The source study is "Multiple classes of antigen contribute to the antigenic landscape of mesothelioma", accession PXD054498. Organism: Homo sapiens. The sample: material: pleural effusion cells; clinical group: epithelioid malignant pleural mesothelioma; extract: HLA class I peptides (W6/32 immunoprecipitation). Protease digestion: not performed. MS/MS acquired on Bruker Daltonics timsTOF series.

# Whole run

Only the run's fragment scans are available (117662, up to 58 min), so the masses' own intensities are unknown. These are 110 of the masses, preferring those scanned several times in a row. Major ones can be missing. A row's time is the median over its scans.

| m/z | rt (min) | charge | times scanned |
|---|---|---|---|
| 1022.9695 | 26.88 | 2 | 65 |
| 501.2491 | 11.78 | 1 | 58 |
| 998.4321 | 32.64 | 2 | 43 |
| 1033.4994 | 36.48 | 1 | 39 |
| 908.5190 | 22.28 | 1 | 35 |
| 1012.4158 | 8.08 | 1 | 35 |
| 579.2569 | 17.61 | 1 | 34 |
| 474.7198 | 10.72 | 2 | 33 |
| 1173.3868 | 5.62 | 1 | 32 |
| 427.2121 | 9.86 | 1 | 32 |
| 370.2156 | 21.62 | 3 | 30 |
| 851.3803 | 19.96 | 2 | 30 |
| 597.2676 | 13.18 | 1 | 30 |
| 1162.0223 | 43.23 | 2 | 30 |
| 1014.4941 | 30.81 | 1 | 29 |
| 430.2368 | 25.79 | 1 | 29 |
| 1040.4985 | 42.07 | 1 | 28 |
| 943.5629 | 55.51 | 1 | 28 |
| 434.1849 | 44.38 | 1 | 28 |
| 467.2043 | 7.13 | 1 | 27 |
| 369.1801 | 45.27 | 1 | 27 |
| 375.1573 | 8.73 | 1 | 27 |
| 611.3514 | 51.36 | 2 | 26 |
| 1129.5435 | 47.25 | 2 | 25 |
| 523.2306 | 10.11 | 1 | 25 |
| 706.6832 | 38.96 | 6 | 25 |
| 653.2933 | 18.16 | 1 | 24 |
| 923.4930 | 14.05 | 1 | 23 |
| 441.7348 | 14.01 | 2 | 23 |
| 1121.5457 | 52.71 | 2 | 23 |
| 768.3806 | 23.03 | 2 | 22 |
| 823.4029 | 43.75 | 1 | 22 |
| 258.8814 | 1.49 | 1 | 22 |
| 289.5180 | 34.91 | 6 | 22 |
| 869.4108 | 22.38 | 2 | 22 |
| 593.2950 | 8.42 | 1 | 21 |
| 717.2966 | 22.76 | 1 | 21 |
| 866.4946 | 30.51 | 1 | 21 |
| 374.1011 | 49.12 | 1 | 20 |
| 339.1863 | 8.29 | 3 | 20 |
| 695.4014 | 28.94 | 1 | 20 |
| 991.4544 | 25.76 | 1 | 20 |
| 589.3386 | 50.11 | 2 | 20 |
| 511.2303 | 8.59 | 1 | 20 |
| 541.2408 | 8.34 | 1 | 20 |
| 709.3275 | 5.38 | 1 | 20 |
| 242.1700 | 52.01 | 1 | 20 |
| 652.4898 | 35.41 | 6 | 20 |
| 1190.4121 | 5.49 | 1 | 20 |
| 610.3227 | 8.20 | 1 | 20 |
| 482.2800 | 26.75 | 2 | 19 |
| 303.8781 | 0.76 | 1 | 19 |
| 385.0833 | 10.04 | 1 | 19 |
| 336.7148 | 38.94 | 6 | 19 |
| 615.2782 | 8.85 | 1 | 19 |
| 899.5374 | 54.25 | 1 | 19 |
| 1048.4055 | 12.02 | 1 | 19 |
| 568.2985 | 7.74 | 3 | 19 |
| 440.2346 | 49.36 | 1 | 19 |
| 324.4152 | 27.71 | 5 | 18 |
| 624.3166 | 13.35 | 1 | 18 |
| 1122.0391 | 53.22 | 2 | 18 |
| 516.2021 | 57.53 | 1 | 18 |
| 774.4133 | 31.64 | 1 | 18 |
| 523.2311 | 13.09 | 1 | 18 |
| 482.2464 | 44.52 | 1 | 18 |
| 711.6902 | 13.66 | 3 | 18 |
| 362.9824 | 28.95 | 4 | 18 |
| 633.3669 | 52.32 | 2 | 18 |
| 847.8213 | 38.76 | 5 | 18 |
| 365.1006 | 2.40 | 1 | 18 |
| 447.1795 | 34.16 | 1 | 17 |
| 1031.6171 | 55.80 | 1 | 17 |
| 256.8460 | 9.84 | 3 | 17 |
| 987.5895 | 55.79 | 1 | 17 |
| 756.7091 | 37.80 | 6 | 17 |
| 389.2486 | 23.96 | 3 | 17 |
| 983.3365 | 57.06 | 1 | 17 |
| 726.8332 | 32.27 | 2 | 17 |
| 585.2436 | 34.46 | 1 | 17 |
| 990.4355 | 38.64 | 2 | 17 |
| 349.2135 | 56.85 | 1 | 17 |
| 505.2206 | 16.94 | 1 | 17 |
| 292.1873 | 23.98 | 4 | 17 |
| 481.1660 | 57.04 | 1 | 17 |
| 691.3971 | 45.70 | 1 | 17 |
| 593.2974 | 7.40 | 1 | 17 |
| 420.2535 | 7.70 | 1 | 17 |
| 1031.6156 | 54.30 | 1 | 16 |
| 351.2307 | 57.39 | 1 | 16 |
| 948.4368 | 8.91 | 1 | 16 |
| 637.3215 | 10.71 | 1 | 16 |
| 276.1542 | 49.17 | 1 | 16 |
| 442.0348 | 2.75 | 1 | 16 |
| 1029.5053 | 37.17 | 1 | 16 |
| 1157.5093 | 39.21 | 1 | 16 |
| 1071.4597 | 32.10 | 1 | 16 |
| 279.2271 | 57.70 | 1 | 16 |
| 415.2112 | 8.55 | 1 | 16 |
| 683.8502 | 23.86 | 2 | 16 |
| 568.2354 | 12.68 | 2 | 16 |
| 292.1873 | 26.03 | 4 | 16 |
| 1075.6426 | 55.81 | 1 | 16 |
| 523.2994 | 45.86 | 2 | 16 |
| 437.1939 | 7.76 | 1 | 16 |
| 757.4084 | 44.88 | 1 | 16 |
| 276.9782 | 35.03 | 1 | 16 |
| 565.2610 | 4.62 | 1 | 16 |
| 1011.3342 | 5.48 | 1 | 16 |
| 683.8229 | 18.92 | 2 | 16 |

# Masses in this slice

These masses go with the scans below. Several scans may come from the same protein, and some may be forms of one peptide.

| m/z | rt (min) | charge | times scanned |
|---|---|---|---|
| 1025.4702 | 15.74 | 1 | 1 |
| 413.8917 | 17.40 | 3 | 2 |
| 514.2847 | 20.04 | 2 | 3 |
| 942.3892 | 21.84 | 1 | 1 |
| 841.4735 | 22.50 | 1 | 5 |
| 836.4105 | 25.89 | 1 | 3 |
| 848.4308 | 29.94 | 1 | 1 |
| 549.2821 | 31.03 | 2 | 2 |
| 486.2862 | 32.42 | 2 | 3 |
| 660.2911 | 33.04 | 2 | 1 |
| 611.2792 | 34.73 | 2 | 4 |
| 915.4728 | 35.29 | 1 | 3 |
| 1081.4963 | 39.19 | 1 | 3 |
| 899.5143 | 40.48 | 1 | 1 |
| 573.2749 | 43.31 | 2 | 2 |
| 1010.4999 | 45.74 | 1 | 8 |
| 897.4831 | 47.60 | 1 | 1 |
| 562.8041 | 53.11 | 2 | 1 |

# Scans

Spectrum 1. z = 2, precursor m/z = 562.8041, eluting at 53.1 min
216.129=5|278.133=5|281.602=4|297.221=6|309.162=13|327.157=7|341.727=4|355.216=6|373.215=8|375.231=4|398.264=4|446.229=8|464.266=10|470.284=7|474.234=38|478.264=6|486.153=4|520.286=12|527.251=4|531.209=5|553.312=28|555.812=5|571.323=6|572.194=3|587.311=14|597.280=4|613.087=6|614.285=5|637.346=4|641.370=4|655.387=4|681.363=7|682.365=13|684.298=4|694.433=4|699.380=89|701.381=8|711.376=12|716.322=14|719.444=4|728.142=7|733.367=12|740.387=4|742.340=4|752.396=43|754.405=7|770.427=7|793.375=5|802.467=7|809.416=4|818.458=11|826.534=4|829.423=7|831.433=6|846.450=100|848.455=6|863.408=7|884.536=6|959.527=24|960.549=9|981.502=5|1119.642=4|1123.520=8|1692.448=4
Best match: KMLPTQFLF - confident
Peak annotations:
* 752.40 = y6
* 373.22 = b3
* 470.28 = b4
* 571.32 = b5
* 699.38 = b6
* 846.45 = b7
* 959.53 = b8
* 637.35 = y5-H2O
* 848.46 = y7-NH3
* 355.22 = b3-H2O
* 553.31 = b5-H2O
* 681.36 = b6-H2O
* 682.37 = b6-NH3
* 829.42 = b7-NH3
* 818.46 = a7
* 474.23 = internal PTQF
* 587.31 = internal PTQFL

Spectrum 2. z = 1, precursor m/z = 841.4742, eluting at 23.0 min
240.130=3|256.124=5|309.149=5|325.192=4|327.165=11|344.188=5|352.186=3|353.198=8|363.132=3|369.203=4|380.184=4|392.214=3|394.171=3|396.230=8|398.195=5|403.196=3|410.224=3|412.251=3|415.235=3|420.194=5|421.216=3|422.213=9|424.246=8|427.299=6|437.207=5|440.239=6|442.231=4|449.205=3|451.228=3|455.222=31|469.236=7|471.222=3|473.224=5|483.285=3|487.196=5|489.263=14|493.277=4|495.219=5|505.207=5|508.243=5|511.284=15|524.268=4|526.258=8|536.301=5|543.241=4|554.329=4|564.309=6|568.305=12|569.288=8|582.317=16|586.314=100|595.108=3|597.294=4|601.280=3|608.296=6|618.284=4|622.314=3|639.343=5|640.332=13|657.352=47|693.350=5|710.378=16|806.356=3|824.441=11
Best match: LAAPASAQL - confident
Peak annotations:
* 489.26 = y5
* 586.31 = y6
* 657.35 = y7
* 511.28 = b6
* 582.32 = b7
* 710.38 = b8
* 568.31 = y6-H2O
* 569.29 = y6-NH3
* 639.34 = y7-H2O
* 493.28 = b6-H2O
* 564.31 = b7-H2O
* 693.35 = b8-NH3
* 483.29 = a6
* 554.33 = a7
* 824.44 = prec-NH3
* 240.13 = internal AAP
* 256.12 = internal PAS
* 327.17 = internal APAS
* 455.22 = internal PASAQ

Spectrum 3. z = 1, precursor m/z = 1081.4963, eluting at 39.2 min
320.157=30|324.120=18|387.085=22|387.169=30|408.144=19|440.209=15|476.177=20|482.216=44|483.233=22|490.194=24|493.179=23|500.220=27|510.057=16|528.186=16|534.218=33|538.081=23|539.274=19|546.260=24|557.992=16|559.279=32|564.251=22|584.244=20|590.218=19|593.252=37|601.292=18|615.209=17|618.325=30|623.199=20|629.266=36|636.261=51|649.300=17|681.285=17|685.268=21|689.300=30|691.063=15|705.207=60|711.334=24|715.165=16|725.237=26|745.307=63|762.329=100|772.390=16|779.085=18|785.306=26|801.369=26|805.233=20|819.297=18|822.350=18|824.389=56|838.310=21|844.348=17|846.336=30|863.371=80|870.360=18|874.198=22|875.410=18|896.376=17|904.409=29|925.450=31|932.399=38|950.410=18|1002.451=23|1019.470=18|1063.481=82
Best match: QEIEFDTSL - confident
Peak annotations:
* 711.33 = y6
* 824.39 = y7
* 500.22 = b4
* 762.33 = b6
* 863.37 = b7
* 950.41 = b8
* 564.25 = y5-H2O
* 482.22 = b4-H2O
* 629.27 = b5-H2O
* 745.31 = b6-NH3
* 846.34 = b7-NH3
* 932.40 = b8-H2O
* 1063.48 = prec-H2O

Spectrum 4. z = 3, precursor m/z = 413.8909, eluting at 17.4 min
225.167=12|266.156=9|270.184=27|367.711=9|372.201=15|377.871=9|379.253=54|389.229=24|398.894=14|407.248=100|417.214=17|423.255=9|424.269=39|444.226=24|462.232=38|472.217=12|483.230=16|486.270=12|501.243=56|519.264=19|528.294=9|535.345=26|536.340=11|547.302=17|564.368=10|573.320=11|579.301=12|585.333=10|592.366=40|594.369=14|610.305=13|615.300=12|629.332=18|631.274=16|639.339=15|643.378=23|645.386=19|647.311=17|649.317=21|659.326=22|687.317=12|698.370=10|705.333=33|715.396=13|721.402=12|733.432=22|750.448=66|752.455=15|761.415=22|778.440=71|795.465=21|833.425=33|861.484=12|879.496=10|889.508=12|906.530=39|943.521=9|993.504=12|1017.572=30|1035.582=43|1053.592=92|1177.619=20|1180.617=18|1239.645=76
Best match: RIHKGWKEW - confident
Peak annotations:
* 462.23 = y3
* 705.33 = y5
* 833.43 = y6
* 417.21 = y6²⁺
* 270.18 = b2
* 407.25 = b3
* 535.35 = b4
* 592.37 = b5
* 778.44 = b6
* 906.53 = b7
* 1035.58 = b8
* 444.23 = y3-H2O
* 631.27 = y4-NH3
* 687.32 = y5-H2O
* 389.23 = b3-H2O
* 761.42 = b6-NH3
* 889.51 = b7-NH3
* 1017.57 = b8-H2O
* 379.25 = a3
* 564.37 = a5
* 750.45 = a6
* 266.16 = internal HK
* 372.20 = internal KGW
* 501.24 = internal GWKE
* 536.34 = b4 iso1

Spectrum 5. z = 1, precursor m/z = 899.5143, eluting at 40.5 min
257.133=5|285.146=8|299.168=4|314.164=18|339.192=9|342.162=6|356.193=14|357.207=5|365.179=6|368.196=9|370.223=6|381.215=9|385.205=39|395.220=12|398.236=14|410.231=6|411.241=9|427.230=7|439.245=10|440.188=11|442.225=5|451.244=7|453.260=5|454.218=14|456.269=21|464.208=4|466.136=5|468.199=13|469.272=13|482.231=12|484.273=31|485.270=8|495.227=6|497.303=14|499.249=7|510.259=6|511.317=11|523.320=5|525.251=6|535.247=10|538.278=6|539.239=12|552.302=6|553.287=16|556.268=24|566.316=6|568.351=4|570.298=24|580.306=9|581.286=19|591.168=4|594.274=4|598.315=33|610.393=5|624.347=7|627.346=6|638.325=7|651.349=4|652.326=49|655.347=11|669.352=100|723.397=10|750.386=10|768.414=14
Best match: AEIAVNAVL - fairly confident
Peak annotations:
* 385.21 = b4
* 484.27 = b5
* 598.32 = b6
* 669.35 = b7
* 768.41 = b8
* 398.24 = y4-H2O
* 580.31 = b6-H2O
* 581.29 = b6-NH3
* 652.33 = b7-NH3
* 357.21 = a4
* 314.16 = internal EIA
* 356.19 = internal AVNA
* 485.27 = b5 iso1

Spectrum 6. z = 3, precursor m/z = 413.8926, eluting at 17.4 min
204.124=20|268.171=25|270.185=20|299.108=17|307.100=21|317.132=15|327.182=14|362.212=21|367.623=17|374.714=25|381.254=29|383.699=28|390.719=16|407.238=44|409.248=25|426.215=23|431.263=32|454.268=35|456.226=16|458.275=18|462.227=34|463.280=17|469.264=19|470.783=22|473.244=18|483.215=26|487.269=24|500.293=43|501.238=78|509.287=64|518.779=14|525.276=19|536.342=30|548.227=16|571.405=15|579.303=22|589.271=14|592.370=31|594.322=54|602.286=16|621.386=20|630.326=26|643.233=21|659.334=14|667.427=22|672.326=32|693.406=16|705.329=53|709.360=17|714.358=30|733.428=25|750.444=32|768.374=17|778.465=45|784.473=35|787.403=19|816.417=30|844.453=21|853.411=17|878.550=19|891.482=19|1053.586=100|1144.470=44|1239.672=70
The same precursor as scan 4 and at about the same time. Recurring here: that scan's b2, b3, b5, y3 and y5.
Best match: RIHKGWKEW - confident
Peak annotations:
* 462.23 = y3
* 705.33 = y5
* 270.19 = b2
* 407.24 = b3
* 204.12 = b3²⁺
* 268.17 = b4²⁺
* 592.37 = b5
* 778.47 = b6
* 630.33 = y4-H2O
* 816.42 = y6-NH3
* 509.29 = b8-H2O²⁺
* 750.44 = a6
* 500.29 = internal KGWK
* 501.24 = internal GWKE

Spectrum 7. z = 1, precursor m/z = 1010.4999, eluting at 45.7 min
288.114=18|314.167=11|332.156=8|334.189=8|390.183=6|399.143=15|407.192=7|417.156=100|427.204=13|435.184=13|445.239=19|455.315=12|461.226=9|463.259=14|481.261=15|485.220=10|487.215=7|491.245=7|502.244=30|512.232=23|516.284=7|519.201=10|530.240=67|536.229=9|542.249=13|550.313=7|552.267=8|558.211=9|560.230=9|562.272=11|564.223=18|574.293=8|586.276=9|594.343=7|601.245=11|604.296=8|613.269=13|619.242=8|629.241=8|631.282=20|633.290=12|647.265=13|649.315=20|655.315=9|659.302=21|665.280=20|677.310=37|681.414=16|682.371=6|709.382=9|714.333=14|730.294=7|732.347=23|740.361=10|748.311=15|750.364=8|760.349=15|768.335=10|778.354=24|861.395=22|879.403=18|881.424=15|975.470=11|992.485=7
Best match: SEAEIFTTL - confident
Peak annotations:
* 334.19 = y3
* 481.26 = y4
* 594.34 = y5
* 288.11 = b3
* 417.16 = b4
* 530.24 = b5
* 677.31 = b6
* 778.35 = b7
* 879.40 = b8
* 463.26 = y4-H2O
* 399.14 = b4-H2O
* 512.23 = b5-H2O
* 659.30 = b6-H2O
* 760.35 = b7-H2O
* 861.40 = b8-H2O
* 502.24 = a5
* 649.32 = a6
* 750.36 = a7
* 992.49 = prec-H2O
* 314.17 = internal AEI
* 491.25 = internal EIFT

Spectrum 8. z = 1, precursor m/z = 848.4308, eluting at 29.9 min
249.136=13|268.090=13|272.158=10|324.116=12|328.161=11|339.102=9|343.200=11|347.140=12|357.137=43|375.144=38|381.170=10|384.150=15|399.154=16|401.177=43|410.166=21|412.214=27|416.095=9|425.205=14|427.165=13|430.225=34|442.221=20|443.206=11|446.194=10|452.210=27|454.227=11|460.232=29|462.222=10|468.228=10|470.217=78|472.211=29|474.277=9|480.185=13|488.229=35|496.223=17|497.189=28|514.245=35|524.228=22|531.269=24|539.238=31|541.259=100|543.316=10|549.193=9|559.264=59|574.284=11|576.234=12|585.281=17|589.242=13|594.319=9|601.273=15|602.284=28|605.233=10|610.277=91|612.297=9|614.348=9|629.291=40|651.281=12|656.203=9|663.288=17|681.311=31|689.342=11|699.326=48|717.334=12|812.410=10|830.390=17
Best match: SEASLASAL - confident
Peak annotations:
* 474.28 = y5
* 375.14 = b4
* 488.23 = b5
* 559.26 = b6
* 717.33 = b8
* 272.16 = y3-H2O
* 343.20 = y4-H2O
* 543.32 = y6-H2O
* 614.35 = y7-H2O
* 357.14 = b4-H2O
* 470.22 = b5-H2O
* 541.26 = b6-H2O
* 699.33 = b8-H2O
* 460.23 = a5
* 531.27 = a6
* 689.34 = a8

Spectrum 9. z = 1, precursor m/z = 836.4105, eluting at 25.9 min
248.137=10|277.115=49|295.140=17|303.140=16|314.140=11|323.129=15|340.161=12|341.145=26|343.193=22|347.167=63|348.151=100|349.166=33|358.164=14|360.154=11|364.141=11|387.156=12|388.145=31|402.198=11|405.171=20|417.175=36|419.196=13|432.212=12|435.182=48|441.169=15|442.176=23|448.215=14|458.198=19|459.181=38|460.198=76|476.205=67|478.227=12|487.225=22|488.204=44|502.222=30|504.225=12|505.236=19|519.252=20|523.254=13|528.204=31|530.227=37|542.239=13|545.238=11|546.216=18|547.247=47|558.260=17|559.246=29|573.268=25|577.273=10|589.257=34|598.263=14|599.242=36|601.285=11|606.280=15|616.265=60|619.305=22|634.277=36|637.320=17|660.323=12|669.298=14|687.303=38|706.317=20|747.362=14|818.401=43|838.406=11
Best match: AQFEASAL - fairly confident
Peak annotations:
* 637.32 = y6
* 347.17 = b3
* 476.21 = b4
* 547.25 = b5
* 634.28 = b6
* 343.19 = y4-H2O
* 619.31 = y6-H2O
* 747.36 = y7-H2O
* 458.20 = b4-H2O
* 459.18 = b4-NH3
* 530.23 = b5-NH3
* 616.27 = b6-H2O
* 687.30 = b7-H2O
* 448.22 = a4
* 519.25 = a5
* 606.28 = a6
* 818.40 = prec-H2O
* 348.15 = internal FEA
* 387.16 = internal QFE-H2O
* 405.17 = internal QFE
* 435.18 = internal FEAS

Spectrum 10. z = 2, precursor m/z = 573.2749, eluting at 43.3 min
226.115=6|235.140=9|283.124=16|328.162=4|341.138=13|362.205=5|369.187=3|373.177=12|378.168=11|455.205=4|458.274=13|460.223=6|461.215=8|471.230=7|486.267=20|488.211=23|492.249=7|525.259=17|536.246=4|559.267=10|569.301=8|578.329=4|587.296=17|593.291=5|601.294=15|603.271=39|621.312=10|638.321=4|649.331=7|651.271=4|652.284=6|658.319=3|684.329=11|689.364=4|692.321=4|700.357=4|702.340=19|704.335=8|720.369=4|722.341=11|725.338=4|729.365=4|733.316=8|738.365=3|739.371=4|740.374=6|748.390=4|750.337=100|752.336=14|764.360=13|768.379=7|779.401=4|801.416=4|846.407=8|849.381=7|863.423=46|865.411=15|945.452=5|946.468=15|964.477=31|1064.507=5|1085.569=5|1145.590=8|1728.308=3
Best match: SERDVYLTY - confident
Peak annotations:
* 283.12 = y2
* 559.27 = y4
* 658.32 = y5
* 373.18 = b3
* 488.21 = b4
* 587.30 = b5
* 750.34 = b6
* 863.42 = b7
* 964.48 = b8
* 733.32 = b6-NH3
* 846.41 = b7-NH3
* 946.47 = b8-H2O
* 722.34 = a6
* 378.17 = internal DVY

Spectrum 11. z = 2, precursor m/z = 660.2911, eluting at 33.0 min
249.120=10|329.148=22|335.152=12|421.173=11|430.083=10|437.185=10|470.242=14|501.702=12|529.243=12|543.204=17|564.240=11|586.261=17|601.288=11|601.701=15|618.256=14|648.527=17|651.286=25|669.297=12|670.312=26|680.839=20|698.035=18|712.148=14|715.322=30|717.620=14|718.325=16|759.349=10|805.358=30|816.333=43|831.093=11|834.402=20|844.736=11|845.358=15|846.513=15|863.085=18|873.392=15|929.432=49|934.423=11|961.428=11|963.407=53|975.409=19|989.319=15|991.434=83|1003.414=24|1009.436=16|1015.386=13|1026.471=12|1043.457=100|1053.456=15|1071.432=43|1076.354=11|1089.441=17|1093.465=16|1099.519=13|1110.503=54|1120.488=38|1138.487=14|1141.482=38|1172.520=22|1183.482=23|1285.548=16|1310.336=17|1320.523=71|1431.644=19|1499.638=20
Best match: FENGNRSWFY - confident
Peak annotations:
* 329.15 = y2
* 929.43 = y7
* 1043.46 = y8
* 1172.52 = y9
* 718.33 = b6
* 805.36 = b7
* 991.43 = b8
* 1138.49 = b9
* 1026.47 = y8-NH3
* 1120.49 = b9-H2O
* 249.12 = a2
* 1110.50 = a9
* 651.29 = prec-H2O²⁺

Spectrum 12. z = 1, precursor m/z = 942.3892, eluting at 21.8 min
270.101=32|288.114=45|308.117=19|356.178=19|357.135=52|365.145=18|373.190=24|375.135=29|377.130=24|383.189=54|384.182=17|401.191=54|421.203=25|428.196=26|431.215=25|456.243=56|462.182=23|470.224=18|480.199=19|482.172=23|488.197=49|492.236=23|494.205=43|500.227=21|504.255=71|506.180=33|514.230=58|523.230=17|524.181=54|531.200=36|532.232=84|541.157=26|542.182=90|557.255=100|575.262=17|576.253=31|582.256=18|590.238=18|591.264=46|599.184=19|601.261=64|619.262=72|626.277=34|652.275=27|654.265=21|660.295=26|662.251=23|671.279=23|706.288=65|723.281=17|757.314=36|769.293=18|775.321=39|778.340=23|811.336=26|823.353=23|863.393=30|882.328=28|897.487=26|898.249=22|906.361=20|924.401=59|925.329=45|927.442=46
Best match: GETIMSSSM - confident
Peak annotations:
* 542.18 = y5
* 288.11 = b3
* 401.19 = b4
* 532.23 = b5
* 619.26 = b6
* 706.29 = b7
* 524.18 = y5-H2O
* 383.19 = b4-H2O
* 514.23 = b5-H2O
* 601.26 = b6-H2O
* 775.32 = b8-H2O
* 591.26 = a6
* 925.33 = prec-NH3

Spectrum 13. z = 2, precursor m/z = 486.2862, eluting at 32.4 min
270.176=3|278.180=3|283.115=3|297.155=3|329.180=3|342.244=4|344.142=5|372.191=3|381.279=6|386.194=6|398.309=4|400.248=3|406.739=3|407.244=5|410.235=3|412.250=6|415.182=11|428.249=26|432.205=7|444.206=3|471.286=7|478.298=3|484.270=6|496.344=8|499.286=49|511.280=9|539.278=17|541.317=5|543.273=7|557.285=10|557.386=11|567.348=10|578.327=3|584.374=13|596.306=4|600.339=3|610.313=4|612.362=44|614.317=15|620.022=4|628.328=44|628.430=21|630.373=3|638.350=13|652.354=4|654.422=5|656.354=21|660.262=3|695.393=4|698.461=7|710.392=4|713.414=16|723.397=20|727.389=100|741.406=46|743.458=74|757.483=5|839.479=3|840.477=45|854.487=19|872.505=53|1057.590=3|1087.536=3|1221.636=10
Best match: VEDAKIAIL - confident
Peak annotations:
* 557.39 = y5
* 628.43 = y6
* 743.46 = y7
* 872.51 = y8
* 344.14 = b3
* 415.18 = b4
* 543.27 = b5
* 656.35 = b6
* 727.39 = b7
* 840.48 = b8
* 854.49 = y8-H2O
* 428.25 = y8-NH3²⁺
* 638.35 = b6-H2O
* 444.21 = internal EDAK

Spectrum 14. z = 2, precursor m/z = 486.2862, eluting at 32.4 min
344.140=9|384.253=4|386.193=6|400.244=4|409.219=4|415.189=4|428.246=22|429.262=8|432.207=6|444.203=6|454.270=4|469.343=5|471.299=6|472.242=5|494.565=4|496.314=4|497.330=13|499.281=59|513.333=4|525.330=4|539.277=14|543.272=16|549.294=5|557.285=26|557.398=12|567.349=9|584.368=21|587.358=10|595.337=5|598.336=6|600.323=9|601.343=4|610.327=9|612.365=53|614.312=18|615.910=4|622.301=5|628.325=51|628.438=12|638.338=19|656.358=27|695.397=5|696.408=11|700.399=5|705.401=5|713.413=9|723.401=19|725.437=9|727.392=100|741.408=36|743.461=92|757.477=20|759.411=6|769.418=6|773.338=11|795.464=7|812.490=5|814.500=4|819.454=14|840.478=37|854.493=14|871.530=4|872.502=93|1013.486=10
The same precursor as scan 13 and at about the same time. Shared peaks include that scan's b5, b6, b7, b8, y5, y6, y7 and y8.
Best match: VEDAKIAIL - confident
Peak annotations:
* 557.40 = y5
* 628.44 = y6
* 743.46 = y7
* 872.50 = y8
* 344.14 = b3
* 543.27 = b5
* 656.36 = b6
* 727.39 = b7
* 840.48 = b8
* 854.49 = y8-H2O
* 428.25 = y8-NH3²⁺
* 638.34 = b6-H2O
* 812.49 = a8
* 384.25 = internal AKIA
* 444.20 = internal EDAK

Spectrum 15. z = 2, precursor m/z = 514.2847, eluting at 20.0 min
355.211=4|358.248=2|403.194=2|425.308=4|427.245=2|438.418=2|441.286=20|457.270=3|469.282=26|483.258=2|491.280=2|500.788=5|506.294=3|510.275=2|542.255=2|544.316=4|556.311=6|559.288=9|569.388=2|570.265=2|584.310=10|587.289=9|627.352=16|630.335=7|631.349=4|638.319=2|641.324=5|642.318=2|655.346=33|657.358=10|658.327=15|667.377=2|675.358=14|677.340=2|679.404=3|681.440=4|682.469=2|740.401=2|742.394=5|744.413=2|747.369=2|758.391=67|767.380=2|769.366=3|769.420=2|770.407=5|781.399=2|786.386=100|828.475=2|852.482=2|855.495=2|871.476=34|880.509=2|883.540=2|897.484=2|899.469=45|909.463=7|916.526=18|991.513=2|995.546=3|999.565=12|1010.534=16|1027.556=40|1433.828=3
Best match: unassigned

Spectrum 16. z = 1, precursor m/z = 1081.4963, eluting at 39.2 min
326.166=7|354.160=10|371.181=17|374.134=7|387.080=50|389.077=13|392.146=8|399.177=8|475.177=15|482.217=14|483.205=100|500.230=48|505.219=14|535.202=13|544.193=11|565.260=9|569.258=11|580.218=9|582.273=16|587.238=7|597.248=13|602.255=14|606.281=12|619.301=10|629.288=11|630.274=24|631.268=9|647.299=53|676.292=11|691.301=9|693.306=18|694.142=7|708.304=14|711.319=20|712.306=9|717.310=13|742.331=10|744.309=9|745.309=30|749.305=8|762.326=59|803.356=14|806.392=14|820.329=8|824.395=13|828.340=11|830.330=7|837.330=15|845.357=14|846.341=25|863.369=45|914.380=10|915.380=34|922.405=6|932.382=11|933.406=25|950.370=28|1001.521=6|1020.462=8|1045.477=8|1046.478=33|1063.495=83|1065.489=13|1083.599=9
The same precursor as scan 3 and at about the same time. Recurring here: scan 3's b4, b6, b7, y6 and y7.
Best match: QEIEFDTSL - confident
Peak annotations:
* 582.27 = y5
* 711.32 = y6
* 824.40 = y7
* 500.23 = b4
* 647.30 = b5
* 762.33 = b6
* 863.37 = b7
* 693.31 = y6-H2O
* 806.39 = y7-H2O
* 482.22 = b4-H2O
* 483.21 = b4-NH3
* 629.29 = b5-H2O
* 630.27 = b5-NH3
* 744.31 = b6-H2O
* 845.36 = b7-H2O
* 846.34 = b7-NH3
* 932.38 = b8-H2O
* 619.30 = a5
* 1063.50 = prec-H2O
* 374.13 = internal EFD-H2O
* 392.15 = internal EFD
* 505.22 = internal IEFD
* 631.27 = b5-NH3 iso1

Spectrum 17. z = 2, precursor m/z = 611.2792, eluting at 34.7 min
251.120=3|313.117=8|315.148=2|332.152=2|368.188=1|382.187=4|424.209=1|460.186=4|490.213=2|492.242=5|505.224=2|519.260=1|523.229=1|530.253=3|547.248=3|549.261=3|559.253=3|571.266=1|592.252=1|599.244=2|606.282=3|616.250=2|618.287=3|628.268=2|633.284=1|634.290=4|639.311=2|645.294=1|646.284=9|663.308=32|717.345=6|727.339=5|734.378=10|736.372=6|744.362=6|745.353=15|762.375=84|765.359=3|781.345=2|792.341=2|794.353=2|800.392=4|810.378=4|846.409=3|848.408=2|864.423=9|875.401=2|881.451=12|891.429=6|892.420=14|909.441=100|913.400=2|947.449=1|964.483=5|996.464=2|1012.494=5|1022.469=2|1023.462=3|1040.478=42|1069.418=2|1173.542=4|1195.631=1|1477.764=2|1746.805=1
Best match: KSFEGNVFMY - confident
Peak annotations:
* 313.12 = y2
* 460.19 = y3
* 559.25 = y4
* 492.24 = b4
* 549.26 = b5
* 663.31 = b6
* 332.15 = b6²⁺
* 762.38 = b7
* 909.44 = b8
* 1040.48 = b9
* 645.29 = b6-H2O
* 646.28 = b6-NH3
* 744.36 = b7-H2O
* 745.35 = b7-NH3
* 891.43 = b8-H2O
* 892.42 = b8-NH3
* 1022.47 = b9-H2O
* 1023.46 = b9-NH3
* 734.38 = a7
* 881.45 = a8
* 1012.49 = a9

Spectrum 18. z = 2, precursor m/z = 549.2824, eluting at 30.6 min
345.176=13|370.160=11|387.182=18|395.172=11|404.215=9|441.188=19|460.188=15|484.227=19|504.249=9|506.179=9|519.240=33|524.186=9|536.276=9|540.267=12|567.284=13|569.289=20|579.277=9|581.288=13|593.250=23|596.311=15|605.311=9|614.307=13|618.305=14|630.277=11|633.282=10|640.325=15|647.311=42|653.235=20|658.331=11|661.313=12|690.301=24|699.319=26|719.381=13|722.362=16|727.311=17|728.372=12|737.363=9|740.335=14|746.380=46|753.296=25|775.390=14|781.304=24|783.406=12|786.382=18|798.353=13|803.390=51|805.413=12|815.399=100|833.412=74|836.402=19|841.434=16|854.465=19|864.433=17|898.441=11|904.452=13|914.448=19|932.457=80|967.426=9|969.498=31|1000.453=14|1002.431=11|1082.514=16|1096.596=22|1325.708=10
Best match: KQFDQVSVF - confident
Peak annotations:
* 841.43 = y7
* 969.50 = y8
* 404.22 = b3
* 519.24 = b4
* 647.31 = b5
* 746.38 = b6
* 833.41 = b7
* 932.46 = b8
* 630.28 = b5-NH3
* 728.37 = b6-H2O
* 815.40 = b7-H2O
* 914.45 = b8-H2O
* 805.41 = a7
* 540.27 = prec-H2O²⁺

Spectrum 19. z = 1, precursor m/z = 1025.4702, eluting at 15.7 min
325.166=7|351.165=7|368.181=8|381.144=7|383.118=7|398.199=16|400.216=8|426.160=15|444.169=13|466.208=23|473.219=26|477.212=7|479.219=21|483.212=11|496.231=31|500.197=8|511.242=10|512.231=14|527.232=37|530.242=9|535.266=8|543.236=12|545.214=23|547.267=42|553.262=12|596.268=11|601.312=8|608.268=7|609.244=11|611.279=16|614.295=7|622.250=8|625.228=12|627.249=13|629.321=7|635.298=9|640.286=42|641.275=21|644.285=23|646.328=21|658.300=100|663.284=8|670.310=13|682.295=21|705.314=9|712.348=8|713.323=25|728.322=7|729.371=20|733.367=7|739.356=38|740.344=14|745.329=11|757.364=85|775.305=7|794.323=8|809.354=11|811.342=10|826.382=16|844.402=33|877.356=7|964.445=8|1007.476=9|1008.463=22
Best match: LTEEGQVSY - confident
Peak annotations:
* 368.18 = y3
* 496.23 = y4
* 553.26 = y5
* 682.30 = y6
* 811.34 = y7
* 473.22 = b4
* 530.24 = b5
* 658.30 = b6
* 757.36 = b7
* 844.40 = b8
* 479.22 = y4-NH3
* 794.32 = y7-NH3
* 512.23 = b5-H2O
* 640.29 = b6-H2O
* 641.28 = b6-NH3
* 739.36 = b7-H2O
* 740.34 = b7-NH3
* 826.38 = b8-H2O
* 729.37 = a7
* 1007.48 = prec-H2O
* 1008.46 = prec-NH3
* 444.17 = internal EEGQ

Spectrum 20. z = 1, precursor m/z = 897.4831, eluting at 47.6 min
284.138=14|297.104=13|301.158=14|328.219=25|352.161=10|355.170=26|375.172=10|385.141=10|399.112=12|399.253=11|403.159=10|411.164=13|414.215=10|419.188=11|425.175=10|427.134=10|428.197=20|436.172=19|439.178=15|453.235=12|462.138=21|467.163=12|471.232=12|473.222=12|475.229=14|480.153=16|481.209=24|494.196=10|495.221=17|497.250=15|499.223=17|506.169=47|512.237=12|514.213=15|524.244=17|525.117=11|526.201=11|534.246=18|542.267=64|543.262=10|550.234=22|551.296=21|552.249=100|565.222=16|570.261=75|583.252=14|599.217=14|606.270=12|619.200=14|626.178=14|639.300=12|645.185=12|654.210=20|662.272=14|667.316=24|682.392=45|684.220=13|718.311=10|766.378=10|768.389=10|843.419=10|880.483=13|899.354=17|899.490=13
Best match: GSAPWAPVL - confident
Peak annotations:
* 328.22 = y3
* 399.25 = y4
* 682.39 = y6
* 499.22 = b5
* 570.26 = b6
* 667.32 = b7
* 766.38 = b8
* 481.21 = b5-H2O
* 552.25 = b6-H2O
* 471.23 = a5
* 542.27 = a6
* 355.17 = internal APW
* 551.30 = internal PWAPV
* 543.26 = a6 iso1

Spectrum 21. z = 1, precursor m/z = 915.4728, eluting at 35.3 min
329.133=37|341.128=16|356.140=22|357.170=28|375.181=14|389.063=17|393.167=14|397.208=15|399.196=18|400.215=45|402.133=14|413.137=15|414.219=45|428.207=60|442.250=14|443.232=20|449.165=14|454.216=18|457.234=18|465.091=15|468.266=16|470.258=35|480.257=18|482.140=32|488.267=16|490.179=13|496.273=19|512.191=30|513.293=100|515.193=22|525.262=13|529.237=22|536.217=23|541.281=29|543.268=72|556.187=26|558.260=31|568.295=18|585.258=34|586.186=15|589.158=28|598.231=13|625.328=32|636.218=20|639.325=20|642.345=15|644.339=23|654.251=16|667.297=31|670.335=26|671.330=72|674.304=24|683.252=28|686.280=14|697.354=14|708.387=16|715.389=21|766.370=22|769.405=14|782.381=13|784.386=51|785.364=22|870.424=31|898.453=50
Best match: LQDALNEL - leaning / GELGALENL - doubtful
More than one peptide fits the precursor and some of the fragments.
Peak annotations for the first candidate:
* 375.18 = y3
* 488.27 = y4
* 674.30 = y6
* 357.17 = b3
* 428.21 = b4
* 541.28 = b5
* 784.39 = b7
* 470.26 = y4-H2O
* 785.36 = y7-NH3
* 766.37 = b7-H2O
* 400.22 = a4
* 513.29 = a5
* 898.45 = prec-NH3

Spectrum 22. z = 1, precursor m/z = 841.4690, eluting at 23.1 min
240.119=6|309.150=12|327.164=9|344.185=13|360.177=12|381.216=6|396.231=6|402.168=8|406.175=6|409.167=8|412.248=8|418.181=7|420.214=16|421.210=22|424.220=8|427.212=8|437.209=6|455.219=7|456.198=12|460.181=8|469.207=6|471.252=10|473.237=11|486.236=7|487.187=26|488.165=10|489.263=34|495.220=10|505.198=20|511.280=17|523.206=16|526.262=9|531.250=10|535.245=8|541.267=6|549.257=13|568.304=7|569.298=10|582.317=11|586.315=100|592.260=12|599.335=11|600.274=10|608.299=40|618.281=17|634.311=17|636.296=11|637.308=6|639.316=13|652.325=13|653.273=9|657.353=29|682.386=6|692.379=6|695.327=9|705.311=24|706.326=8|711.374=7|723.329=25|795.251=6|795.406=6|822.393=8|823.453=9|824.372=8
Best match: AIAPNDKL - leaning / LAAPASAQL - doubtful
More than one peptide fits the precursor and some of the fragments.
Peak annotations for the first candidate:
* 489.26 = y4
* 586.32 = y5
* 657.35 = y6
* 471.25 = y4-H2O
* 568.30 = y5-H2O
* 569.30 = y5-NH3
* 692.38 = b7-H2O
* 823.45 = prec-H2O
* 455.22 = internal PNDK

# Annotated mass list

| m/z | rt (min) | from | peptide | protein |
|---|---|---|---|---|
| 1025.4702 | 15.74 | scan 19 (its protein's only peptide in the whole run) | LTEEGQVSY | PPM1M (rests on one peptide) |
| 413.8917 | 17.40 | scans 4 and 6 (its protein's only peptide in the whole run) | RIHKGWKEW | GPR132 (rests on one peptide) |
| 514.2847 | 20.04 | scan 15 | unknown | - |
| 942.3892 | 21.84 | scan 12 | GETIMSSSM | ARCN1 |
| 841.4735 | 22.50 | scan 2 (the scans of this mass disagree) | LAAPASAQL | HTRA1 |
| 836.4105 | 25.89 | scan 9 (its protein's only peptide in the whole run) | AQFEASAL | APOA1 of Bos taurus, a contaminant (rests on one peptide) |
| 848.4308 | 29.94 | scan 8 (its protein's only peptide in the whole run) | SEASLASAL | CAVIN2 (rests on one peptide) |
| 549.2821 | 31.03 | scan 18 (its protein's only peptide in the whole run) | KQFDQVSVF | ZMYM4 (rests on one peptide) |
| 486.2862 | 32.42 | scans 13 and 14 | VEDAKIAIL | CCT5 |
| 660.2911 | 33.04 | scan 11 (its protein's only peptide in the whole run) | FENGNRSWFY | AGBL5 (rests on one peptide) |
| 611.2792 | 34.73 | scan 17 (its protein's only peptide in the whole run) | KSFEGNVFMY | TMEM30A (rests on one peptide) |
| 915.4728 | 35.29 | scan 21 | LQDALNEL (uncertain) | - |
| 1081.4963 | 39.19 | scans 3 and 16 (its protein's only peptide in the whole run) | QEIEFDTSL | FER (rests on one peptide) |
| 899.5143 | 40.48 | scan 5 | AEIAVNAVL | CCT5 |
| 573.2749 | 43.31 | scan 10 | SERDVYLTY | TRABD |
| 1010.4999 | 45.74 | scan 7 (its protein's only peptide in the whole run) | SEAEIFTTL | FNDC3A (rests on one peptide) |
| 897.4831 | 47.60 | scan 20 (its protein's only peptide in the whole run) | GSAPWAPVL | DPP7 (rests on one peptide) |
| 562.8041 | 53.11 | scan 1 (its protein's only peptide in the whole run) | KMLPTQFLF | GPRC5A (rests on one peptide) |

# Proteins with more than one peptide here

- Scans 5, 13 and 14: 2 peptides of T-complex protein 1 subunit epsilon (CCT5, P48643). These scans cover residues 186-194 and 243-251 of its 541 residues.